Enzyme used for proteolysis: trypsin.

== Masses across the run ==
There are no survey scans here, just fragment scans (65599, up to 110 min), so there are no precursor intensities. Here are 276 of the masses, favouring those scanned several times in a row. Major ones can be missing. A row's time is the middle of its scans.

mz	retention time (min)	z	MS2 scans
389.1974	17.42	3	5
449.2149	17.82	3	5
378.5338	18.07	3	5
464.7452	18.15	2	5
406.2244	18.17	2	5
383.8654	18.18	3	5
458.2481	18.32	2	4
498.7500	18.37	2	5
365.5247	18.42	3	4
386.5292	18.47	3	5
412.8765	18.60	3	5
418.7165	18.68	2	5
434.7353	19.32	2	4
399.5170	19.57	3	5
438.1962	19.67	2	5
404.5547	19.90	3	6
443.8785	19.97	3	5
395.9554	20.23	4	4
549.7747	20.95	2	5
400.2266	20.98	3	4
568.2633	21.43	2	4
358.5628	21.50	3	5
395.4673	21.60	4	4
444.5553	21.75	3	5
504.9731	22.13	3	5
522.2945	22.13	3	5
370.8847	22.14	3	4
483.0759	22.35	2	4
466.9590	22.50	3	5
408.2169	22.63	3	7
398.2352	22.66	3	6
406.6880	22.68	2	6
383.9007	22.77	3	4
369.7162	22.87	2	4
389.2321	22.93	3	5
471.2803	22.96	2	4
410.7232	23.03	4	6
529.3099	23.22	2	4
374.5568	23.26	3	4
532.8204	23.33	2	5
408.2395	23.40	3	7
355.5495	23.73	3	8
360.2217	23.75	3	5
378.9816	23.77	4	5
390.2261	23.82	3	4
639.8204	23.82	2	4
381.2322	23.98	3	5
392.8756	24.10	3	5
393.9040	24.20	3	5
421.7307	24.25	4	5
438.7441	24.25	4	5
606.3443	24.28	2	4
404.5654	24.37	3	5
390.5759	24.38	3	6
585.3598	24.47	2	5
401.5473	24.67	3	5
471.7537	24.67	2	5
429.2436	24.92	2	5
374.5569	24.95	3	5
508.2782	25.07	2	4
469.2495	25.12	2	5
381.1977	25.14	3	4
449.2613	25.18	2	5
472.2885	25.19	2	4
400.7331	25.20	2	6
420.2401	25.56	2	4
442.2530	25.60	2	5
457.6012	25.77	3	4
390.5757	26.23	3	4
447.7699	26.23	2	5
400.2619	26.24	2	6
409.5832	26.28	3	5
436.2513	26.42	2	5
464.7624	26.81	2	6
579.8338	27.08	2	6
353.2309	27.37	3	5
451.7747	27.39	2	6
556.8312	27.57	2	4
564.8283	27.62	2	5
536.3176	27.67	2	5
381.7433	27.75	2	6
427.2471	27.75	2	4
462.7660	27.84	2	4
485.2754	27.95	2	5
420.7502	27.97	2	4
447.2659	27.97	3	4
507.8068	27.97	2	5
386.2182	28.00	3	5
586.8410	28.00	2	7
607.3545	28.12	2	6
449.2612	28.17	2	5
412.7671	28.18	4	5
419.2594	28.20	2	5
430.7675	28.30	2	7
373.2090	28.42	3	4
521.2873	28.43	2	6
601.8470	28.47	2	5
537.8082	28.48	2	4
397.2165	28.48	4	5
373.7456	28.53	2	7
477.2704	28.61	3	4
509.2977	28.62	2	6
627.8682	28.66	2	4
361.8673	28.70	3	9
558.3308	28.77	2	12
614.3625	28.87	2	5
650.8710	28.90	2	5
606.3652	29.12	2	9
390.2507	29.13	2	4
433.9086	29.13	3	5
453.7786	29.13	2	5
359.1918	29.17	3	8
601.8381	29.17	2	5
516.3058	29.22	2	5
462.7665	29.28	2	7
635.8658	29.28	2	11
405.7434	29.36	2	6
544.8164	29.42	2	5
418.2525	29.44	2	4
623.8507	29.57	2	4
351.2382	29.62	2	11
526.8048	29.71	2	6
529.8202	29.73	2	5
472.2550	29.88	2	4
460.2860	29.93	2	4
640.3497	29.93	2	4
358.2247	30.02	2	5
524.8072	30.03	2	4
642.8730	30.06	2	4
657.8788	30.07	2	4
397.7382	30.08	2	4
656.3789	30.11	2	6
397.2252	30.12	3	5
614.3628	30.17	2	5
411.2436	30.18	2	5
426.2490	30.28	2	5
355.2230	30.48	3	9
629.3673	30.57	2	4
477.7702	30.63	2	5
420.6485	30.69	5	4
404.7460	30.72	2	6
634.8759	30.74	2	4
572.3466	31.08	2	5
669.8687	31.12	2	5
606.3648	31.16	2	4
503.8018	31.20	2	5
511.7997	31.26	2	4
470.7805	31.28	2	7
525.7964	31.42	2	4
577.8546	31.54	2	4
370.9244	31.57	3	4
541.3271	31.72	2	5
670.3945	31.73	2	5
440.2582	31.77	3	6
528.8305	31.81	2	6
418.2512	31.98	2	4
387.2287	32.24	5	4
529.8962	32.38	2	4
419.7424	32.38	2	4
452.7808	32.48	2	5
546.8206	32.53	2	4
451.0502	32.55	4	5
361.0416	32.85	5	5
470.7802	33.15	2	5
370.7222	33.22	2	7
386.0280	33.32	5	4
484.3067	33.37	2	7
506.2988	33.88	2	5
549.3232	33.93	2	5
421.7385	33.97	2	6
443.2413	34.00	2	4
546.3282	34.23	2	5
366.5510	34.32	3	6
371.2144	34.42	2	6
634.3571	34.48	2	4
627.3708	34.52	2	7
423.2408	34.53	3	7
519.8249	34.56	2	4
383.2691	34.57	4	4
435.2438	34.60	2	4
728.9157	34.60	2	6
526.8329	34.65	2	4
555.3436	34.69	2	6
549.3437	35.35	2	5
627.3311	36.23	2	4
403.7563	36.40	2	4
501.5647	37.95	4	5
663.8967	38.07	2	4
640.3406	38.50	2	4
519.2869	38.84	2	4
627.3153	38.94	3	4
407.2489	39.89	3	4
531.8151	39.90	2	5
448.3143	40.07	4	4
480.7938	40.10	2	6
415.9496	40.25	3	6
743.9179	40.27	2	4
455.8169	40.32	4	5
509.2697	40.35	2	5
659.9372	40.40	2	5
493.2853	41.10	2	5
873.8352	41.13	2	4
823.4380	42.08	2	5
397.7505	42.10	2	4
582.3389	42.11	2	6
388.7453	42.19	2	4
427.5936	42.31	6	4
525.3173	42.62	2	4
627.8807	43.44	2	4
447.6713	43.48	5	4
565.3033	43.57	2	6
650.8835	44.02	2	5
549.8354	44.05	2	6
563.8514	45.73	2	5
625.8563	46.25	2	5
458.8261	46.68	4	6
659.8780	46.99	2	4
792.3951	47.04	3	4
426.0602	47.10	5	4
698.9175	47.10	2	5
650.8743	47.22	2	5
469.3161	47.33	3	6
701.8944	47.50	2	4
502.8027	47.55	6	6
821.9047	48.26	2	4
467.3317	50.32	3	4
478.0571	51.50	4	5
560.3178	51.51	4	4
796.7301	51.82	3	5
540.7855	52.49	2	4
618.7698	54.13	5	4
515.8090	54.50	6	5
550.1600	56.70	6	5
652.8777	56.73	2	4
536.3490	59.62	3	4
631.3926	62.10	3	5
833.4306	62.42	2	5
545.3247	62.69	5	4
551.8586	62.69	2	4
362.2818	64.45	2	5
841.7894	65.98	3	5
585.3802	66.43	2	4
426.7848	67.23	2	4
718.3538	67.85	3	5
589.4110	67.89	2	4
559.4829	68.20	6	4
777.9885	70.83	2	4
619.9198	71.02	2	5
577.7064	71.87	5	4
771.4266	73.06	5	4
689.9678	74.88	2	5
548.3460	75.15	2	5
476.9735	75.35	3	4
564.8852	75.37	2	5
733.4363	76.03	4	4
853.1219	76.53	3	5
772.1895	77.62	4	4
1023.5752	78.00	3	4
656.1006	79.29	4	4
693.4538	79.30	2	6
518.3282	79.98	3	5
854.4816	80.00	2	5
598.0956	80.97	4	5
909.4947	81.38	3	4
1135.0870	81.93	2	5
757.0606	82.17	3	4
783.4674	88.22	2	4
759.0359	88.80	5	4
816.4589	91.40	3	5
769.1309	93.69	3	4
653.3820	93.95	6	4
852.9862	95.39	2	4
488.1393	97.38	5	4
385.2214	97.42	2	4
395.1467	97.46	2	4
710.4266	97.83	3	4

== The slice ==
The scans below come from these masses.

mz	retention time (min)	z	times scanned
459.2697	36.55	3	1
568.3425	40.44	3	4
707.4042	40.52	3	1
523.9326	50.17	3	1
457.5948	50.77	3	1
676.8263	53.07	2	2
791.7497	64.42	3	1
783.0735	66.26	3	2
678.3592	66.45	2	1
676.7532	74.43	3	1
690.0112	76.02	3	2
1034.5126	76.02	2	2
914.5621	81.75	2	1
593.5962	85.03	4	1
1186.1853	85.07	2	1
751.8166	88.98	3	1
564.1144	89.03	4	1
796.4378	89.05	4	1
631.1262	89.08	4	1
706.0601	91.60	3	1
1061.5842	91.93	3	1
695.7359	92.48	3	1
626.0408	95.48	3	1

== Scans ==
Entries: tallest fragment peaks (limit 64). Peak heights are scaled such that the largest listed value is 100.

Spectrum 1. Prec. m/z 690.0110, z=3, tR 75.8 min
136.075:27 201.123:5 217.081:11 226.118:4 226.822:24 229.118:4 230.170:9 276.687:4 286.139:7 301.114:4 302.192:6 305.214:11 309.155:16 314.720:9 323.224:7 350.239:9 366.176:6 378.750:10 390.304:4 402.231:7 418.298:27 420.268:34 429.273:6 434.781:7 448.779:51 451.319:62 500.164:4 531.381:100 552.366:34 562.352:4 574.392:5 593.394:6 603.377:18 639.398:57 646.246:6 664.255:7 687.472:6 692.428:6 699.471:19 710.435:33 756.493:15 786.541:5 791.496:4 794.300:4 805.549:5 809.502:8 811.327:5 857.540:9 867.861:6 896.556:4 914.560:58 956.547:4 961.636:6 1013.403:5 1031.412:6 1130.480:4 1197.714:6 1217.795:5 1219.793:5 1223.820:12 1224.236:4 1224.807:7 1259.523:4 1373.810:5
Peak labels: 136.075 is Imm-Y; 217.081 is b2; 276.687 is y2++; 286.139 is GVE internal; 301.114 is EGN internal; 305.214 is cleaved tag; 451.319 is y1; 500.164 is b5-NH3; 552.366 is y2; 639.398 is y3; 646.246 is b6-H2O; 664.255 is b6; 692.428 is y4-H2O; 710.435 is y4; 791.496 is y5-H2O; 794.300 is b7-NH3; 809.502 is y5; 811.327 is b7; 1013.403 is b9-H2O; 1031.412 is b9; 1130.480 is b10; 1259.523 is b11
Peptide: SEEGNFFYGVEVASTK[+304.2071] - very strong, 99%

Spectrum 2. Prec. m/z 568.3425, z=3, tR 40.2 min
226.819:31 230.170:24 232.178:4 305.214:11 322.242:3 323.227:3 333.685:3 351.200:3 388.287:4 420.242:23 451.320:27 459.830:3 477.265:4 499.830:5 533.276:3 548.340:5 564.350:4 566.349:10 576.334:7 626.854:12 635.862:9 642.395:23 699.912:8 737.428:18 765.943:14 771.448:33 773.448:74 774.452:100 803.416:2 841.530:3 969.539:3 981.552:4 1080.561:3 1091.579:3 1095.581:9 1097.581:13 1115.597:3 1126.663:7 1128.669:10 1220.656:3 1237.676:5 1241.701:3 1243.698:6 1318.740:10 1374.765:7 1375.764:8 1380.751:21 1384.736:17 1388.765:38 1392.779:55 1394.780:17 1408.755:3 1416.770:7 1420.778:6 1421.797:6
Peak labels: 305.214 is cleaved tag; 420.242 is b1; 451.320 is y1; 477.265 is b2; 499.830 is y3++; 548.340 is a3; 564.350 is y4++; 566.349 is y2; 576.334 is b3; 626.854 is b6++; 642.395 is y6++
Peptide: [+304.2071]-DGVEK[+304.2071]DK[+304.2071] - very strong, 99%

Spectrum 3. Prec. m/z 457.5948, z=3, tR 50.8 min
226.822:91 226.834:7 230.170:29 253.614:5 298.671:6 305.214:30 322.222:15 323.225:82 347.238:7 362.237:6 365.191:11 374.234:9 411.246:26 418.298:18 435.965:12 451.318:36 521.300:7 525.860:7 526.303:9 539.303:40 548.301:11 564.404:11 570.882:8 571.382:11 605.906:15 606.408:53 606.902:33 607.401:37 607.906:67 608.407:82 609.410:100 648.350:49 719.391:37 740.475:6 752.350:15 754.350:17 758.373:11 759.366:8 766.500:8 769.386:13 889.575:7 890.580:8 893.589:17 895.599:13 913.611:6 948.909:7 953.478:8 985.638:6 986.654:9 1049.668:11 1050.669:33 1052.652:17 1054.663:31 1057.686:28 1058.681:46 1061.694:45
Peak labels: none
Peptide: unassigned

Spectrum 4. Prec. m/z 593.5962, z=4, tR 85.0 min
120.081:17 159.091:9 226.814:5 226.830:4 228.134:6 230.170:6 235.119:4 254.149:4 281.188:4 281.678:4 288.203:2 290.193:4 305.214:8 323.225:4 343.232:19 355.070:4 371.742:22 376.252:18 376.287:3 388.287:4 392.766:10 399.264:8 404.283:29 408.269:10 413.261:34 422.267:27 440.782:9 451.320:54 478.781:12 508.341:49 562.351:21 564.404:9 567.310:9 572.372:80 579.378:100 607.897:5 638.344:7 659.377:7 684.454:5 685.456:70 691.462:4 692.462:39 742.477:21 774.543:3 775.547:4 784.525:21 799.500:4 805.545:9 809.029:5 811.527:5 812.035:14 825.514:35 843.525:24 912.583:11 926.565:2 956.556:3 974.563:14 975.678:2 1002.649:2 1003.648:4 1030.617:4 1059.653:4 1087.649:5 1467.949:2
Peak labels: 120.081 is Imm-F; 228.134 is VQ internal; 281.678 is y3-NH3++; 290.193 is y3++; 305.214 is cleaved tag; 376.252 is b1; 451.320 is y1; 508.341 is y2; 562.351 is y3-NH3; 572.372 is b3; 579.378 is y3; 685.456 is b4; 692.462 is y4; 784.525 is b5; 912.583 is b6; 926.565 is y6; 1059.653 is b7
Peptide: [+304.2071]-APVIVQFSNGGASFIAGK[+304.2071] - very strong, 99%
Further peaks fit a co-eluting peptide: [+304.2071]-VPALGTMLIQK[+304.2071], charge 3, m/z 593.71; its peaks: 742.477 is b5; 805.545 is y4; 843.525 is b6; 974.563 is b7; 1087.649 is b8

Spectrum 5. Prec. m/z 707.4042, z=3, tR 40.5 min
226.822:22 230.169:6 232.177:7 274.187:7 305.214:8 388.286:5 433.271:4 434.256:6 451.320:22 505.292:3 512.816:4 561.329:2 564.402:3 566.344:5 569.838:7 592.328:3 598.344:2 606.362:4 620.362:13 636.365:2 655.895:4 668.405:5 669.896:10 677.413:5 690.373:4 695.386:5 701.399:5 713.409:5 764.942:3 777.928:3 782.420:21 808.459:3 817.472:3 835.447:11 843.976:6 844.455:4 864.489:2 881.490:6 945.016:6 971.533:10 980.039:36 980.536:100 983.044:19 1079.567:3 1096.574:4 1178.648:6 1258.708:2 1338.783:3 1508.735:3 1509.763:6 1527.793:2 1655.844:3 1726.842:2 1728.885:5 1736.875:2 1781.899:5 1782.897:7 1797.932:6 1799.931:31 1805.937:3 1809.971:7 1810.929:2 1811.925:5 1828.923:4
Peak labels: 305.214 is cleaved tag; 434.256 is b1; 451.320 is y1; 505.292 is b2; 512.816 is b4++; 561.329 is b5-NH3++; 566.344 is y2; 569.838 is b5++; 592.328 is b3; 620.362 is b6++; 669.896 is b7++; 695.386 is y3; 701.399 is prec-H2O+++; 713.409 is b8++; 764.942 is y8++; 777.928 is b9++; 782.420 is y4; 808.459 is y9++; 835.447 is b10++; 843.976 is y10++; 881.490 is y5; 1096.574 is y7; 1338.783 is b7
Peptide: [+304.2071]-EASK[+304.2071]NTVSEDK[+304.2071] - very strong, 99%

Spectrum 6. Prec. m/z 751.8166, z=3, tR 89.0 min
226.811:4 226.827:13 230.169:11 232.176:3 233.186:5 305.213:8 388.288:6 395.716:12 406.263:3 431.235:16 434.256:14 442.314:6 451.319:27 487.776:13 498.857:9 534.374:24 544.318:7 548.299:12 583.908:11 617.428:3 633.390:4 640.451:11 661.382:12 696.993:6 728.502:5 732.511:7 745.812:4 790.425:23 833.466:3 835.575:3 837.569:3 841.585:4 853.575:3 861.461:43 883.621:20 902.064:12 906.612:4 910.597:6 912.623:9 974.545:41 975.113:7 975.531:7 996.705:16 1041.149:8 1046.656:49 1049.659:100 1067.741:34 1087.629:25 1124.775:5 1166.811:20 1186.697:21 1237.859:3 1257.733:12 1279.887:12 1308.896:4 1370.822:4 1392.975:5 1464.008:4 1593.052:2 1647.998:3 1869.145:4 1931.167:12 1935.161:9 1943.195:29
Peak labels: 305.213 is cleaved tag; 406.263 is a1; 434.256 is b1; 442.314 is y2++; 451.319 is y1; 498.857 is y3++; 534.374 is y4++; 548.299 is b2; 583.908 is y5++; 617.428 is ALK[+304.2071] internal; 633.390 is a3; 640.451 is y6++; 661.382 is b3; 696.993 is y7++; 732.511 is y8++; 745.812 is prec-H2O+++; 790.425 is b4; 833.466 is a5; 853.575 is y10++; 861.461 is b5; 883.621 is y2; 902.064 is b11++; 910.597 is y11++; 974.545 is b6; 996.705 is y3; 1067.741 is y4; 1087.629 is b7; 1166.811 is y5; 1186.697 is b8; 1257.733 is b9; 1279.887 is y6; 1370.822 is b10; 1392.975 is y7; 1464.008 is y8; 1593.052 is y9
Peptide: [+304.2071]-ENLEALLVALK[+304.2071]K[+304.2071] - very strong, 99%

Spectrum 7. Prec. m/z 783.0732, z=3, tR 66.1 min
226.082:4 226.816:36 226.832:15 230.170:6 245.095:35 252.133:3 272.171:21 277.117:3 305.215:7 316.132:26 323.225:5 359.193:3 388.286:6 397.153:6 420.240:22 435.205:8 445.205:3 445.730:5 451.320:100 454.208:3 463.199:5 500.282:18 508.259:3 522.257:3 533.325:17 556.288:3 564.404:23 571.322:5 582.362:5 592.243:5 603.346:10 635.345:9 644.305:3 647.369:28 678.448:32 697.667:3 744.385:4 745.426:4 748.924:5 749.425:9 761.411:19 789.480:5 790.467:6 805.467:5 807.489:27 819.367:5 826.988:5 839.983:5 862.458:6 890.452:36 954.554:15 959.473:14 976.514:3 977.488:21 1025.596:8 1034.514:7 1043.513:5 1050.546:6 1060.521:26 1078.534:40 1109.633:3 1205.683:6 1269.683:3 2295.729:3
Peak labels: 245.095 is PM[+15.9949] internal; 277.117 is FE internal; 305.215 is cleaved tag; 316.132 is PM[+15.9949]A internal; 420.240 is b1; 451.320 is y1; 463.199 is PM[+15.9949]AF internal; 533.325 is b2; 564.404 is y2; 592.243 is PM[+15.9949]AFE internal; 603.346 is y8-CH4SO++; 635.345 is y8++; 647.369 is b3; 678.448 is y3; 744.385 is b4-NH3; 761.411 is b4; 789.480 is y4-H2O; 790.467 is y4-NH3; 807.489 is y4; 862.458 is a5; 890.452 is b5; 954.554 is y5; 959.473 is b6-H2O; 977.488 is b6; 1025.596 is y6; 1060.521 is b7-H2O; 1078.534 is b7; 1205.683 is y8-CH4SO; 1269.683 is y8
Peptide: [+304.2071]-DLNNESTPM[+15.9949]AFENIK[+304.2071] - very strong, 99%

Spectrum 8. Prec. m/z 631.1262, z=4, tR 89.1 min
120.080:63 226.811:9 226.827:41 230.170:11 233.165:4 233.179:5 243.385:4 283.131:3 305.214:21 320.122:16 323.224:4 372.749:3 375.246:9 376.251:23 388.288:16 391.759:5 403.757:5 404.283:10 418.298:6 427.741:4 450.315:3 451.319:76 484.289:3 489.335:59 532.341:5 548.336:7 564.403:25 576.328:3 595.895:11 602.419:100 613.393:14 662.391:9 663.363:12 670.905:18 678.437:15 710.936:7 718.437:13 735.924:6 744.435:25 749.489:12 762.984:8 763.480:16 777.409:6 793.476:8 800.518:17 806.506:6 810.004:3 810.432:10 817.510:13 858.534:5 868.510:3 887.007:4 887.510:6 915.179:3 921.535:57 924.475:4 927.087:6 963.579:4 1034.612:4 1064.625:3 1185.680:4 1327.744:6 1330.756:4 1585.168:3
Peak labels: 120.080 is Imm-F; 305.214 is cleaved tag; 320.122 is FGD internal; 376.251 is b1; 451.319 is y1; 489.335 is b2; 548.336 is DK[+304.2071] internal; 564.403 is y2; 602.419 is b3; 613.393 is y5++; 662.391 is y6-NH3++; 663.363 is DK[+304.2071]D internal; 670.905 is y6++; 678.437 is y3; 735.924 is y7-NH3++; 744.435 is y7++; 749.489 is b4; 777.409 is DK[+304.2071]DN internal; 793.476 is y4; 806.506 is b5; 810.432 is FDK[+304.2071]D internal; 887.007 is y10++; 887.510 is y10++ 13C; 921.535 is b6; 1034.612 is b7; 1064.625 is y13-H2O++
Peptide: [+304.2071]-AILFGDLFDK[+304.2071]DNLK[+304.2071] - very strong, 99%

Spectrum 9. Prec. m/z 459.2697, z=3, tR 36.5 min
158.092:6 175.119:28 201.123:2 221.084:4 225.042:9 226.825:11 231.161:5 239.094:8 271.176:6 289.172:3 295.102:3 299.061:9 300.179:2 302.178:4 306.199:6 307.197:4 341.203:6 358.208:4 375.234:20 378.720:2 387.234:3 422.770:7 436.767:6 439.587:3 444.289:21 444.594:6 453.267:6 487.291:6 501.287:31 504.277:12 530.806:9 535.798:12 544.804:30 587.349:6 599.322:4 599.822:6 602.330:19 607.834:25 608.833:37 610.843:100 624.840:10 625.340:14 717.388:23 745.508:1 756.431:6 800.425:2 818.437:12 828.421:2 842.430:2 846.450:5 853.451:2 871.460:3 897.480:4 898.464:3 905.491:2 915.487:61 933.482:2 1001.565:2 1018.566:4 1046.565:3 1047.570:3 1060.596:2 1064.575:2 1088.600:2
Peak labels: 158.092 is y1-NH3; 175.119 is y1; 201.123 is SL internal; 231.161 is b1++; 271.176 is y2-NH3; 302.178 is y5++; 358.208 is y3-NH3; 375.234 is y3; 378.720 is b5-NH3++; 387.234 is b5++; 436.767 is b6++; 453.267 is prec-H2O+++; 501.287 is b7++; 504.277 is y4; 535.798 is b8-H2O++; 544.804 is b8++; 717.388 is y7; 756.431 is b5-NH3; 800.425 is y8-H2O; 818.437 is y8; 897.480 is y9-H2O; 898.464 is y9-NH3; 915.487 is y9; 1001.565 is b7; 1088.600 is b8
Peptide: [+304.2071]-RPTGGVESLR - very strong, 99%

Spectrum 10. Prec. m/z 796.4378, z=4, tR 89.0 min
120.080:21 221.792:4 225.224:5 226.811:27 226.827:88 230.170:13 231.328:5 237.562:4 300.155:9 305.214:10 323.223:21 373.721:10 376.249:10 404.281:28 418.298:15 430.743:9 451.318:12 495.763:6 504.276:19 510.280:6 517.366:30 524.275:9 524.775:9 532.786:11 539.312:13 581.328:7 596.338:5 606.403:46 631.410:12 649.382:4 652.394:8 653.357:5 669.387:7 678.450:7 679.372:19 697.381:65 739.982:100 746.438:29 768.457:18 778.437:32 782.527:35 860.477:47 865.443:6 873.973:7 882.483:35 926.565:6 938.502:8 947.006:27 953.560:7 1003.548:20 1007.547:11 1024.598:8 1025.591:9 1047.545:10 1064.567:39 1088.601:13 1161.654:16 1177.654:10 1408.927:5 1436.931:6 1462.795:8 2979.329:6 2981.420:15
Peak labels: 120.080 is Imm-F; 300.155 is IEG internal; 305.214 is cleaved tag; 404.281 is b1; 451.318 is y1; 517.366 is b2; 581.328 is y8++; 631.410 is b3; 746.438 is b4; 860.477 is b5; 873.973 is y14-NH3++; 882.483 is y14++; 938.502 is y15-NH3++; 947.006 is y15++; 953.560 is y6; 1003.548 is y16++; 1007.547 is b6; 1024.598 is y7; 1047.545 is b7-NH3; 1064.567 is b7; 1088.601 is y18++; 1161.654 is y8; 1177.654 is b8
Peptide: [+304.2071]-VINDNFGIIEGLMTTVHATTATQK[+304.2071] - very strong, 99%

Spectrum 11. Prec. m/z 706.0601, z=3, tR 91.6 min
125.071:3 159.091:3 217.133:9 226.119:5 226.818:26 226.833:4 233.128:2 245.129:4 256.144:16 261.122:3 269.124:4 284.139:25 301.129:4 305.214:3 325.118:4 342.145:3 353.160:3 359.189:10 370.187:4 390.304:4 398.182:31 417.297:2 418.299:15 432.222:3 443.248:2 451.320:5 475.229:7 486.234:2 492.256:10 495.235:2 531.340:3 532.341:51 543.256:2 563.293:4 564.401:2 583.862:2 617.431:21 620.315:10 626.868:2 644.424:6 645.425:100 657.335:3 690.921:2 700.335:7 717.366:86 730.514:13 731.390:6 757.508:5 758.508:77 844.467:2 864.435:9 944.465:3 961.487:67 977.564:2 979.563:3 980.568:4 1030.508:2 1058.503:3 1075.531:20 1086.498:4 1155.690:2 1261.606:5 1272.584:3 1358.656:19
Peak labels: 159.091 is Imm-W; 217.133 is PF-CO internal; 226.119 is PGA internal; 233.128 is PY-CO internal; 245.129 is PF internal; 256.144 is PW-CO internal; 261.122 is PY internal; 284.139 is PW internal; 301.129 is WN internal; 305.214 is cleaved tag; 359.189 is y7++; 390.304 is a1; 398.182 is PWN internal; 418.299 is b1; 475.229 is y4-NH3; 486.234 is PGAPY internal; 492.256 is y4; 495.235 is PWNP internal; 532.341 is b2; 543.256 is PGAPYG internal; 563.293 is y5; 617.431 is a3; 620.315 is y6; 645.425 is b3; 700.335 is y7-NH3; 717.366 is y7; 730.514 is a4; 758.508 is b4; 864.435 is y8; 944.465 is y9-NH3; 961.487 is y9; 1058.503 is y10-NH3; 1075.531 is y10; 1155.690 is b7; 1261.606 is y11; 1358.656 is y12
Peptide: [+304.2071]-INLIPWNPFPGAPYGR - very strong, 99%

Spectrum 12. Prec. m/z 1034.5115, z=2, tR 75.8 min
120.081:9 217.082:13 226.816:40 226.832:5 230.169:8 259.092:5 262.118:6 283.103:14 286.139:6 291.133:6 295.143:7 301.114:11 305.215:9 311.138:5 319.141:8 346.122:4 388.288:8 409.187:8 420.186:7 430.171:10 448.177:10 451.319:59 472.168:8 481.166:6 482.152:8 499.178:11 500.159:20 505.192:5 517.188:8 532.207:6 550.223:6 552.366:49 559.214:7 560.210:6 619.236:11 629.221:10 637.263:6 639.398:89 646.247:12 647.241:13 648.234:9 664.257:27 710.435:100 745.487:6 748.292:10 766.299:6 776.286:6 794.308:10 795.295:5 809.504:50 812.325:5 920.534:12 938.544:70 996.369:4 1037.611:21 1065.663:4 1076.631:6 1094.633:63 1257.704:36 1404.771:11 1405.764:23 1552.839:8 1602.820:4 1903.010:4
The same neutral mass as scan 1, at another charge and at about the same time. Recurring here: scan 1's b2, b6, y1, y2, y3, y4 and y5.
Peak labels: 120.081 is Imm-F; 217.082 is b2; 259.092 is EE internal; 262.118 is NF internal; 283.103 is EGN-H2O internal; 286.139 is GVE internal; 295.143 is FF internal; 301.114 is EGN internal; 305.215 is cleaved tag; 311.138 is FY internal; 319.141 is GNF internal; 346.122 is b3; 409.187 is NFF internal; 451.319 is y1; 499.178 is b5-H2O; 500.159 is b5-NH3; 517.188 is b5; 552.366 is y2; 639.398 is y3; 646.247 is b6-H2O; 664.257 is b6; 710.435 is y4; 809.504 is y5; 920.534 is y6-H2O; 938.544 is y6; 1037.611 is y7; 1076.631 is y8-H2O; 1094.633 is y8; 1257.704 is y9; 1404.771 is y10
Peptide: SEEGNFFYGVEVASTK[+304.2071] - very strong, 99%

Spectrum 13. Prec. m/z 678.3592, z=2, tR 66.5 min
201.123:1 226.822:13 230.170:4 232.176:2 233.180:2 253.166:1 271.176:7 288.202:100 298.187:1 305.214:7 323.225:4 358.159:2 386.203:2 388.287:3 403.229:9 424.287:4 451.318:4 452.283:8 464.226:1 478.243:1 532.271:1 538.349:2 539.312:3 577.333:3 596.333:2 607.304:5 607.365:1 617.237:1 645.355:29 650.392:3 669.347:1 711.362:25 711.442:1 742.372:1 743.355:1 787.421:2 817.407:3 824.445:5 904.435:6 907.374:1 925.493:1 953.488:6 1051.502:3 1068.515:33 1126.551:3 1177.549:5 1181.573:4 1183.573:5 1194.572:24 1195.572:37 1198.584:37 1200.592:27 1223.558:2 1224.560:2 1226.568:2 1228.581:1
Peak labels: 271.176 is y2-NH3; 288.202 is y2; 305.214 is cleaved tag; 358.159 is DLE internal; 386.203 is y3-NH3; 403.229 is y3; 424.287 is a1; 452.283 is b1; 532.271 is y4; 539.312 is b2; 596.333 is b3; 645.355 is y5; 669.347 is prec-H2O++; 711.362 is b4; 742.372 is y6-H2O; 743.355 is y6-NH3; 817.407 is y7; 824.445 is b5; 904.435 is y8; 925.493 is a6; 953.488 is b6; 1068.515 is b7
Peptide: [+304.2071]-FSGDLEDLR - very strong, 99%

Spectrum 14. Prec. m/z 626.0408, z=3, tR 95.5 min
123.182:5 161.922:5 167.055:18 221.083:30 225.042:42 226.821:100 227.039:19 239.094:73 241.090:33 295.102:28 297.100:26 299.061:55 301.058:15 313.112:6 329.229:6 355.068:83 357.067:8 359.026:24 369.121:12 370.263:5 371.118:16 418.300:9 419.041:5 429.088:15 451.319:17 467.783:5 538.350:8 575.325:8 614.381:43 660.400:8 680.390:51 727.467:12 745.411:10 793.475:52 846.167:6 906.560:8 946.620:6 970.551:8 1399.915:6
Peak labels: 418.300 is b1; 451.319 is y1; 614.381 is y2; 680.390 is b3; 727.467 is y3; 793.475 is b4; 906.560 is b5; 970.551 is y5
Peptide: [+304.2071]-IFDIINELYK[+304.2071] - very strong, 99%

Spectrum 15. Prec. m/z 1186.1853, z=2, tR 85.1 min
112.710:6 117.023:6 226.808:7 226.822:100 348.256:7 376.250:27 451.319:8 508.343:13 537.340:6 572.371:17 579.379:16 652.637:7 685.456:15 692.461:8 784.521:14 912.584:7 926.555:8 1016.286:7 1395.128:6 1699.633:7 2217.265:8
The same neutral mass as scan 4, in a different charge state and at about the same time. The peaks in common include that scan's b4, b5, b6, y1, y2, y3, y4 and y6.
Peak labels: 348.256 is a1; 376.250 is b1; 451.319 is y1; 508.343 is y2; 537.340 is PVIVQ internal; 572.371 is b3; 579.379 is y3; 685.456 is b4; 692.461 is y4; 784.521 is b5; 912.584 is b6; 926.555 is y6
Peptide: [+304.2071]-APVIVQFSNGGASFIAGK[+304.2071] - very strong, 99%

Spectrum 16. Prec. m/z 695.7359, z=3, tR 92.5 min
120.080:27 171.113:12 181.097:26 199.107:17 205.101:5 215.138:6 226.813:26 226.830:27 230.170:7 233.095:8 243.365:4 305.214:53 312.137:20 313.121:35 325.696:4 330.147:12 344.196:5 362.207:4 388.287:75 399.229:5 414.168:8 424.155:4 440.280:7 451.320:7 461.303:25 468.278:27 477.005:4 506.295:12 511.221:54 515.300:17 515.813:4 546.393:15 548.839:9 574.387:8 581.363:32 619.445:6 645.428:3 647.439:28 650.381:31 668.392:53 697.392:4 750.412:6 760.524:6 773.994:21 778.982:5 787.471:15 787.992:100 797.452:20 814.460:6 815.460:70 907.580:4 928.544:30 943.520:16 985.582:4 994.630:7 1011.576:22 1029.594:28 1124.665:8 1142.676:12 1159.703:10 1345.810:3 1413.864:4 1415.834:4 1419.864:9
Peak labels: 120.080 is Imm-F; 171.113 is PT-CO internal; 181.097 is PT-H2O internal; 199.107 is PT internal; 205.101 is TM-CO internal; 215.138 is LT internal; 233.095 is TM internal; 305.214 is cleaved tag; 312.137 is PTM-H2O internal; 313.121 is y2; 330.147 is PTM internal; 344.196 is FLT-H2O internal; 362.207 is FLT internal; 414.168 is y3; 440.280 is a1; 468.278 is b1; 511.221 is y4; 546.393 is LK[+304.2071] internal; 581.363 is b2; 647.439 is TLK[+304.2071] internal; 650.381 is b3-H2O; 668.392 is b3; 760.524 is LTLK[+304.2071] internal; 778.982 is b8-H2O++; 787.471 is a4; 787.992 is b8++; 797.452 is b4-H2O; 815.460 is b4; 928.544 is b5; 943.520 is y5; 1011.576 is b6-H2O; 1029.594 is b6; 1124.665 is b7-H2O; 1142.676 is b7
Peptide: [+304.2071]-YLSFLTLK[+304.2071]PTMY - very strong, 99%

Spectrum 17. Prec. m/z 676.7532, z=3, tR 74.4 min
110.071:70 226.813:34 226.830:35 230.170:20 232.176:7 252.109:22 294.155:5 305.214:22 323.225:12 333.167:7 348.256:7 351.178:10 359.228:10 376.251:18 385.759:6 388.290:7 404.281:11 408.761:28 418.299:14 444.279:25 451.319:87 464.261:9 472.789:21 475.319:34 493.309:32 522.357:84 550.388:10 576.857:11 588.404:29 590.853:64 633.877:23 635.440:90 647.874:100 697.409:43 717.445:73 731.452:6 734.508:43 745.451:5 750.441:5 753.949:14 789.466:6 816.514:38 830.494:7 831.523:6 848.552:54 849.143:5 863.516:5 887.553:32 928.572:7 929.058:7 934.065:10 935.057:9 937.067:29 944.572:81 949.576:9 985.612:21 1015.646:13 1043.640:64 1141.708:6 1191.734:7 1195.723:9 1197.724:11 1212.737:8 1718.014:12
Peak labels: 110.071 is Imm-H; 252.109 is HN internal; 294.155 is GVH internal; 305.214 is cleaved tag; 348.256 is a1; 351.178 is VHN internal; 376.251 is b1; 451.319 is y1; 464.261 is HNVL internal; 475.319 is b2; 493.309 is y6++; 522.357 is y2; 588.404 is b3; 590.853 is b9++; 635.440 is y3; 647.874 is b10++; 697.409 is b11++; 717.445 is b4; 734.508 is y4; 753.949 is b12++; 789.466 is b13++; 816.514 is b5; 831.523 is y5-NH3; 848.552 is y5; 887.553 is b6; 944.572 is b7; 985.612 is y6; 1015.646 is a8; 1043.640 is b8; 1141.708 is y8; 1212.737 is y9
Peptide: [+304.2071]-AVLEVAGVHNVLAK[+304.2071] - very strong, 99%

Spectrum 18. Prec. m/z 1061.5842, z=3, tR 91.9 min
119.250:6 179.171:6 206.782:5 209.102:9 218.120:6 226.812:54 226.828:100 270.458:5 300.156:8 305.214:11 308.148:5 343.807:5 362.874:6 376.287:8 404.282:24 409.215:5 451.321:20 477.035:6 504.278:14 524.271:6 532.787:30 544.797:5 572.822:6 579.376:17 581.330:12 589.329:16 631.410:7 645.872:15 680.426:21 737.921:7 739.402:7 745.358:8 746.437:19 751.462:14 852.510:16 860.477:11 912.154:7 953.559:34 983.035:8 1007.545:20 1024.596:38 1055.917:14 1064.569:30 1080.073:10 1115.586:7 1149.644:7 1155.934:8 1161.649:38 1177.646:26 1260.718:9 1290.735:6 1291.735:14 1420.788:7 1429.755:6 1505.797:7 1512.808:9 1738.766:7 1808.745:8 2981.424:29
The same neutral mass as scan 10, in a different charge state, but 3 min later. Shared peaks include that scan's b6, b7, b8, y1, y6, y7, y8 and y8++.
Peak labels: 209.102 is HA internal; 300.156 is IEG internal; 305.214 is cleaved tag; 376.287 is a1; 404.282 is b1; 451.321 is y1; 572.822 is y8-NH3++; 579.376 is y2; 581.330 is y8++; 631.410 is b3; 680.426 is y3; 746.437 is b4; 751.462 is y4; 852.510 is y5; 860.477 is b5; 953.559 is y6; 1007.545 is b6; 1024.596 is y7; 1055.917 is prec-NH3+++; 1064.569 is b7; 1080.073 is b17++; 1115.586 is b18++; 1161.649 is y8; 1177.646 is b8; 1260.718 is y9; 1290.735 is b9
Peptide: [+304.2071]-VINDNFGIIEGLMTTVHATTATQK[+304.2071] - very strong, 99%

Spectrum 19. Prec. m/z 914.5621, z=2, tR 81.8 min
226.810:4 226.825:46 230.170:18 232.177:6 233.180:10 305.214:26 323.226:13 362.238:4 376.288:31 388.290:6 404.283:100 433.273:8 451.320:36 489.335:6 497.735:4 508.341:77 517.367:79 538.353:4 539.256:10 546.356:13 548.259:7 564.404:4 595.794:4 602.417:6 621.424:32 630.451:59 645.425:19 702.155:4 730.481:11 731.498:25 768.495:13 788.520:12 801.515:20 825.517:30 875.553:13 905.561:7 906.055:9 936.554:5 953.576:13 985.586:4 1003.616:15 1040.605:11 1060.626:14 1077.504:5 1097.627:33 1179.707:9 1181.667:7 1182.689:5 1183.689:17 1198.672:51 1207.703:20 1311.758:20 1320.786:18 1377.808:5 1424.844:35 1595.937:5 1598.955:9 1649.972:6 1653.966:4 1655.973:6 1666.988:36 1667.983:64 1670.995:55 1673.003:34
Peak labels: 305.214 is cleaved tag; 376.288 is a1; 404.283 is b1; 451.320 is y1; 508.341 is y2; 517.367 is b2; 621.424 is y3; 630.451 is b3; 731.498 is b4; 768.495 is y4; 788.520 is b5; 825.517 is y5; 875.553 is b6; 905.561 is prec-H2O++; 906.055 is prec-NH3++; 936.554 is y6-NH3; 953.576 is y6; 1003.616 is b7; 1040.605 is y7; 1060.626 is b8; 1097.627 is y8; 1179.707 is a9; 1198.672 is y9; 1207.703 is b9; 1311.758 is y10; 1320.786 is b10; 1377.808 is b11; 1424.844 is y11
Peptide: [+304.2071]-VLITGSQGFLGK[+304.2071] - very strong, 99%

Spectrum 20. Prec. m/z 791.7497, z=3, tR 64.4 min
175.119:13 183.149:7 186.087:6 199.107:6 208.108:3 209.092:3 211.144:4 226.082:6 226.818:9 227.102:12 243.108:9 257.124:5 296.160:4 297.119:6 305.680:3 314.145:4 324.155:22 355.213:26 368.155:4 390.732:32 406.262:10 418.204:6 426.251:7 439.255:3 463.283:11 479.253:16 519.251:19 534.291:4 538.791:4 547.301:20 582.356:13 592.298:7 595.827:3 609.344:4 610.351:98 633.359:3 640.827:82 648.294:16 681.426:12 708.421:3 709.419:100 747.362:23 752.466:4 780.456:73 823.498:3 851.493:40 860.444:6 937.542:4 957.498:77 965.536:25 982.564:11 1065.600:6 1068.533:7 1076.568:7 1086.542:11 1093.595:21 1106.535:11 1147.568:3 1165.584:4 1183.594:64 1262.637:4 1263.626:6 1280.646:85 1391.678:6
Peak labels: 175.119 is y1; 183.149 is PI-CO internal; 186.087 is AN internal; 199.107 is PE-CO internal; 209.092 is PE-H2O internal; 211.144 is PI internal; 227.102 is PE internal; 243.108 is NQ internal; 257.124 is AAN internal; 314.145 is ANQ internal; 324.155 is PPE internal; 406.262 is b1; 418.204 is y4; 439.255 is EPIV internal; 463.283 is b2; 479.253 is y9++; 519.251 is y5; 534.291 is PPEPI internal; 582.356 is a3; 592.298 is y11++; 610.351 is b3; 633.359 is PPEPIV internal; 640.827 is y12++; 648.294 is y6; 681.426 is a4; 709.419 is b4; 747.362 is y7; 752.466 is a5; 780.456 is b5; 823.498 is a6; 851.493 is b6; 860.444 is y8; 937.542 is a7; 957.498 is y9; 965.536 is b7; 1065.600 is a8; 1068.533 is y10-H2O; 1076.568 is b8-NH3; 1086.542 is y10; 1093.595 is b8; 1165.584 is y11-H2O; 1183.594 is y11; 1262.637 is y12-H2O; 1263.626 is y12-NH3; 1280.646 is y12; 1391.678 is y13-NH3
Peptide: [+304.2071]-TGFVAANQPPEPIVETGADR - very strong, 99%

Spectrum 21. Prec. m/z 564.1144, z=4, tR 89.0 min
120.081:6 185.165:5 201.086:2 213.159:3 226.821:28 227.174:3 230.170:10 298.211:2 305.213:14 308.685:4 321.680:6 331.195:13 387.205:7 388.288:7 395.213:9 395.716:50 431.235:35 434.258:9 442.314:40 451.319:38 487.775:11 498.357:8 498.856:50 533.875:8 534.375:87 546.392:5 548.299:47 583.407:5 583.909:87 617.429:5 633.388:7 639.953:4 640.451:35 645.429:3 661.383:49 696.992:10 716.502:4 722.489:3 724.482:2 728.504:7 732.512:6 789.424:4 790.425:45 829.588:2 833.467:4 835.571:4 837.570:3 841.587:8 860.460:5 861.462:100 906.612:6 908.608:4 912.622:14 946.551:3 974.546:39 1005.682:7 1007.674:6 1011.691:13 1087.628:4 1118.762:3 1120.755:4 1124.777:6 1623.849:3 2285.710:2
Same neutral mass as scan 6, at another charge and at about the same time. Shared peaks include that scan's y1, y2++, y3++, y4++, y5++, y6++, y7++ and y8++.
Peak labels: 185.165 is LV-CO internal; 201.086 is EA internal; 213.159 is LV internal; 227.174 is LL internal; 298.211 is ALL internal; 305.213 is cleaved tag; 434.258 is b1; 442.314 is y2++; 451.319 is y1; 498.856 is y3++; 534.375 is y4++; 546.392 is LK[+304.2071] internal; 548.299 is b2; 583.909 is y5++; 617.429 is ALK[+304.2071] internal; 633.388 is a3; 640.451 is y6++; 661.383 is b3; 696.992 is y7++; 716.502 is VALK[+304.2071] internal; 732.512 is y8++; 790.425 is b4; 833.467 is a5; 861.462 is b5; 946.551 is a6; 974.546 is b6; 1087.628 is b7
Peptide: [+304.2071]-ENLEALLVALK[+304.2071]K[+304.2071] - very strong, 99%

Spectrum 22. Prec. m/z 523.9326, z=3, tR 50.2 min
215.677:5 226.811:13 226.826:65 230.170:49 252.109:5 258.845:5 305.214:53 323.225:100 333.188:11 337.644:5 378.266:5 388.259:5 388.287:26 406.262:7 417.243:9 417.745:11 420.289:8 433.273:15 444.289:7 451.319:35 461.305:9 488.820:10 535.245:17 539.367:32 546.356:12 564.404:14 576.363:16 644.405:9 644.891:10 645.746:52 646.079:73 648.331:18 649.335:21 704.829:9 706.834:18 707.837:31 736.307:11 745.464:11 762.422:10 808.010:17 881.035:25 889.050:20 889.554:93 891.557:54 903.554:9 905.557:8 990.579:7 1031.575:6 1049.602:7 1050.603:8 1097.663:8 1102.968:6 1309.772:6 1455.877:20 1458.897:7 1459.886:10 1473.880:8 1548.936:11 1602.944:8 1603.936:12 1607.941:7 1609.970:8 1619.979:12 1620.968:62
Peak labels: none
Peptide: no confident match

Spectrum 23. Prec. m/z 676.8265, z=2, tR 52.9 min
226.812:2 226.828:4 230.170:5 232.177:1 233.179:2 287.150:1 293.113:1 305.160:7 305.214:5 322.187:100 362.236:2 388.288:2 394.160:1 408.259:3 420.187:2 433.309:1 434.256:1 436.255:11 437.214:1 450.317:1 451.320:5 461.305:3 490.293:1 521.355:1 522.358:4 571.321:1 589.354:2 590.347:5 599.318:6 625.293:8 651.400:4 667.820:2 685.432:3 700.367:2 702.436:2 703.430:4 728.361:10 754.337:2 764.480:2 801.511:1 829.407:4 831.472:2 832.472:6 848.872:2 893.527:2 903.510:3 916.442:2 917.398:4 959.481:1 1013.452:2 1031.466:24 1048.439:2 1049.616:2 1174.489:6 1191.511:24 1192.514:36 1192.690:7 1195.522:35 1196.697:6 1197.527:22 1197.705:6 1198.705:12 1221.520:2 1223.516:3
Peak labels: 293.113 is YE internal; 305.160 is y2-NH3; 305.214 is cleaved tag; 322.187 is y2; 394.160 is YET internal; 408.259 is a1; 420.187 is y3-NH3; 436.255 is b1; 437.214 is y3; 571.321 is a2; 599.318 is b2; 625.293 is y5; 667.820 is prec-H2O++; 700.367 is a3; 728.361 is b3; 754.337 is y6; 829.407 is b4; 916.442 is b5; 917.398 is y7; 1013.452 is b6-H2O; 1031.466 is b6
Peptide: [+304.2071]-MYETSDFR - very strong, 99%

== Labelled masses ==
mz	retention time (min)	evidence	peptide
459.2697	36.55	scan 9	[+304.2071]-RPTGGVESLR
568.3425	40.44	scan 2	[+304.2071]-DGVEK[+304.2071]DK[+304.2071]
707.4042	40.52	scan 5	[+304.2071]-EASK[+304.2071]NTVSEDK[+304.2071]
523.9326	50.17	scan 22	no label
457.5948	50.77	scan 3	no label
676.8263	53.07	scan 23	[+304.2071]-MYETSDFR
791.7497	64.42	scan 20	[+304.2071]-TGFVAANQPPEPIVETGADR
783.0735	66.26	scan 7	[+304.2071]-DLNNESTPM[+15.9949]AFENIK[+304.2071]
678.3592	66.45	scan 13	[+304.2071]-FSGDLEDLR
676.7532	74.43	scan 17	[+304.2071]-AVLEVAGVHNVLAK[+304.2071]
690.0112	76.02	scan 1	SEEGNFFYGVEVASTK[+304.2071]
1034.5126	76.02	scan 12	SEEGNFFYGVEVASTK[+304.2071]
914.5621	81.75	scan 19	[+304.2071]-VLITGSQGFLGK[+304.2071]
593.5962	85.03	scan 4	[+304.2071]-APVIVQFSNGGASFIAGK[+304.2071]
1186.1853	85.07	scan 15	[+304.2071]-APVIVQFSNGGASFIAGK[+304.2071]
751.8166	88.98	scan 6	[+304.2071]-ENLEALLVALK[+304.2071]K[+304.2071]
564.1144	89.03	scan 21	[+304.2071]-ENLEALLVALK[+304.2071]K[+304.2071]
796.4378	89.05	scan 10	[+304.2071]-VINDNFGIIEGLMTTVHATTATQK[+304.2071]
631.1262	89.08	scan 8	[+304.2071]-AILFGDLFDK[+304.2071]DNLK[+304.2071]
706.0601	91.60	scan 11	[+304.2071]-INLIPWNPFPGAPYGR
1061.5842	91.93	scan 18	[+304.2071]-VINDNFGIIEGLMTTVHATTATQK[+304.2071]
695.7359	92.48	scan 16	[+304.2071]-YLSFLTLK[+304.2071]PTMY
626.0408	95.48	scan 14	[+304.2071]-IFDIINELYK[+304.2071]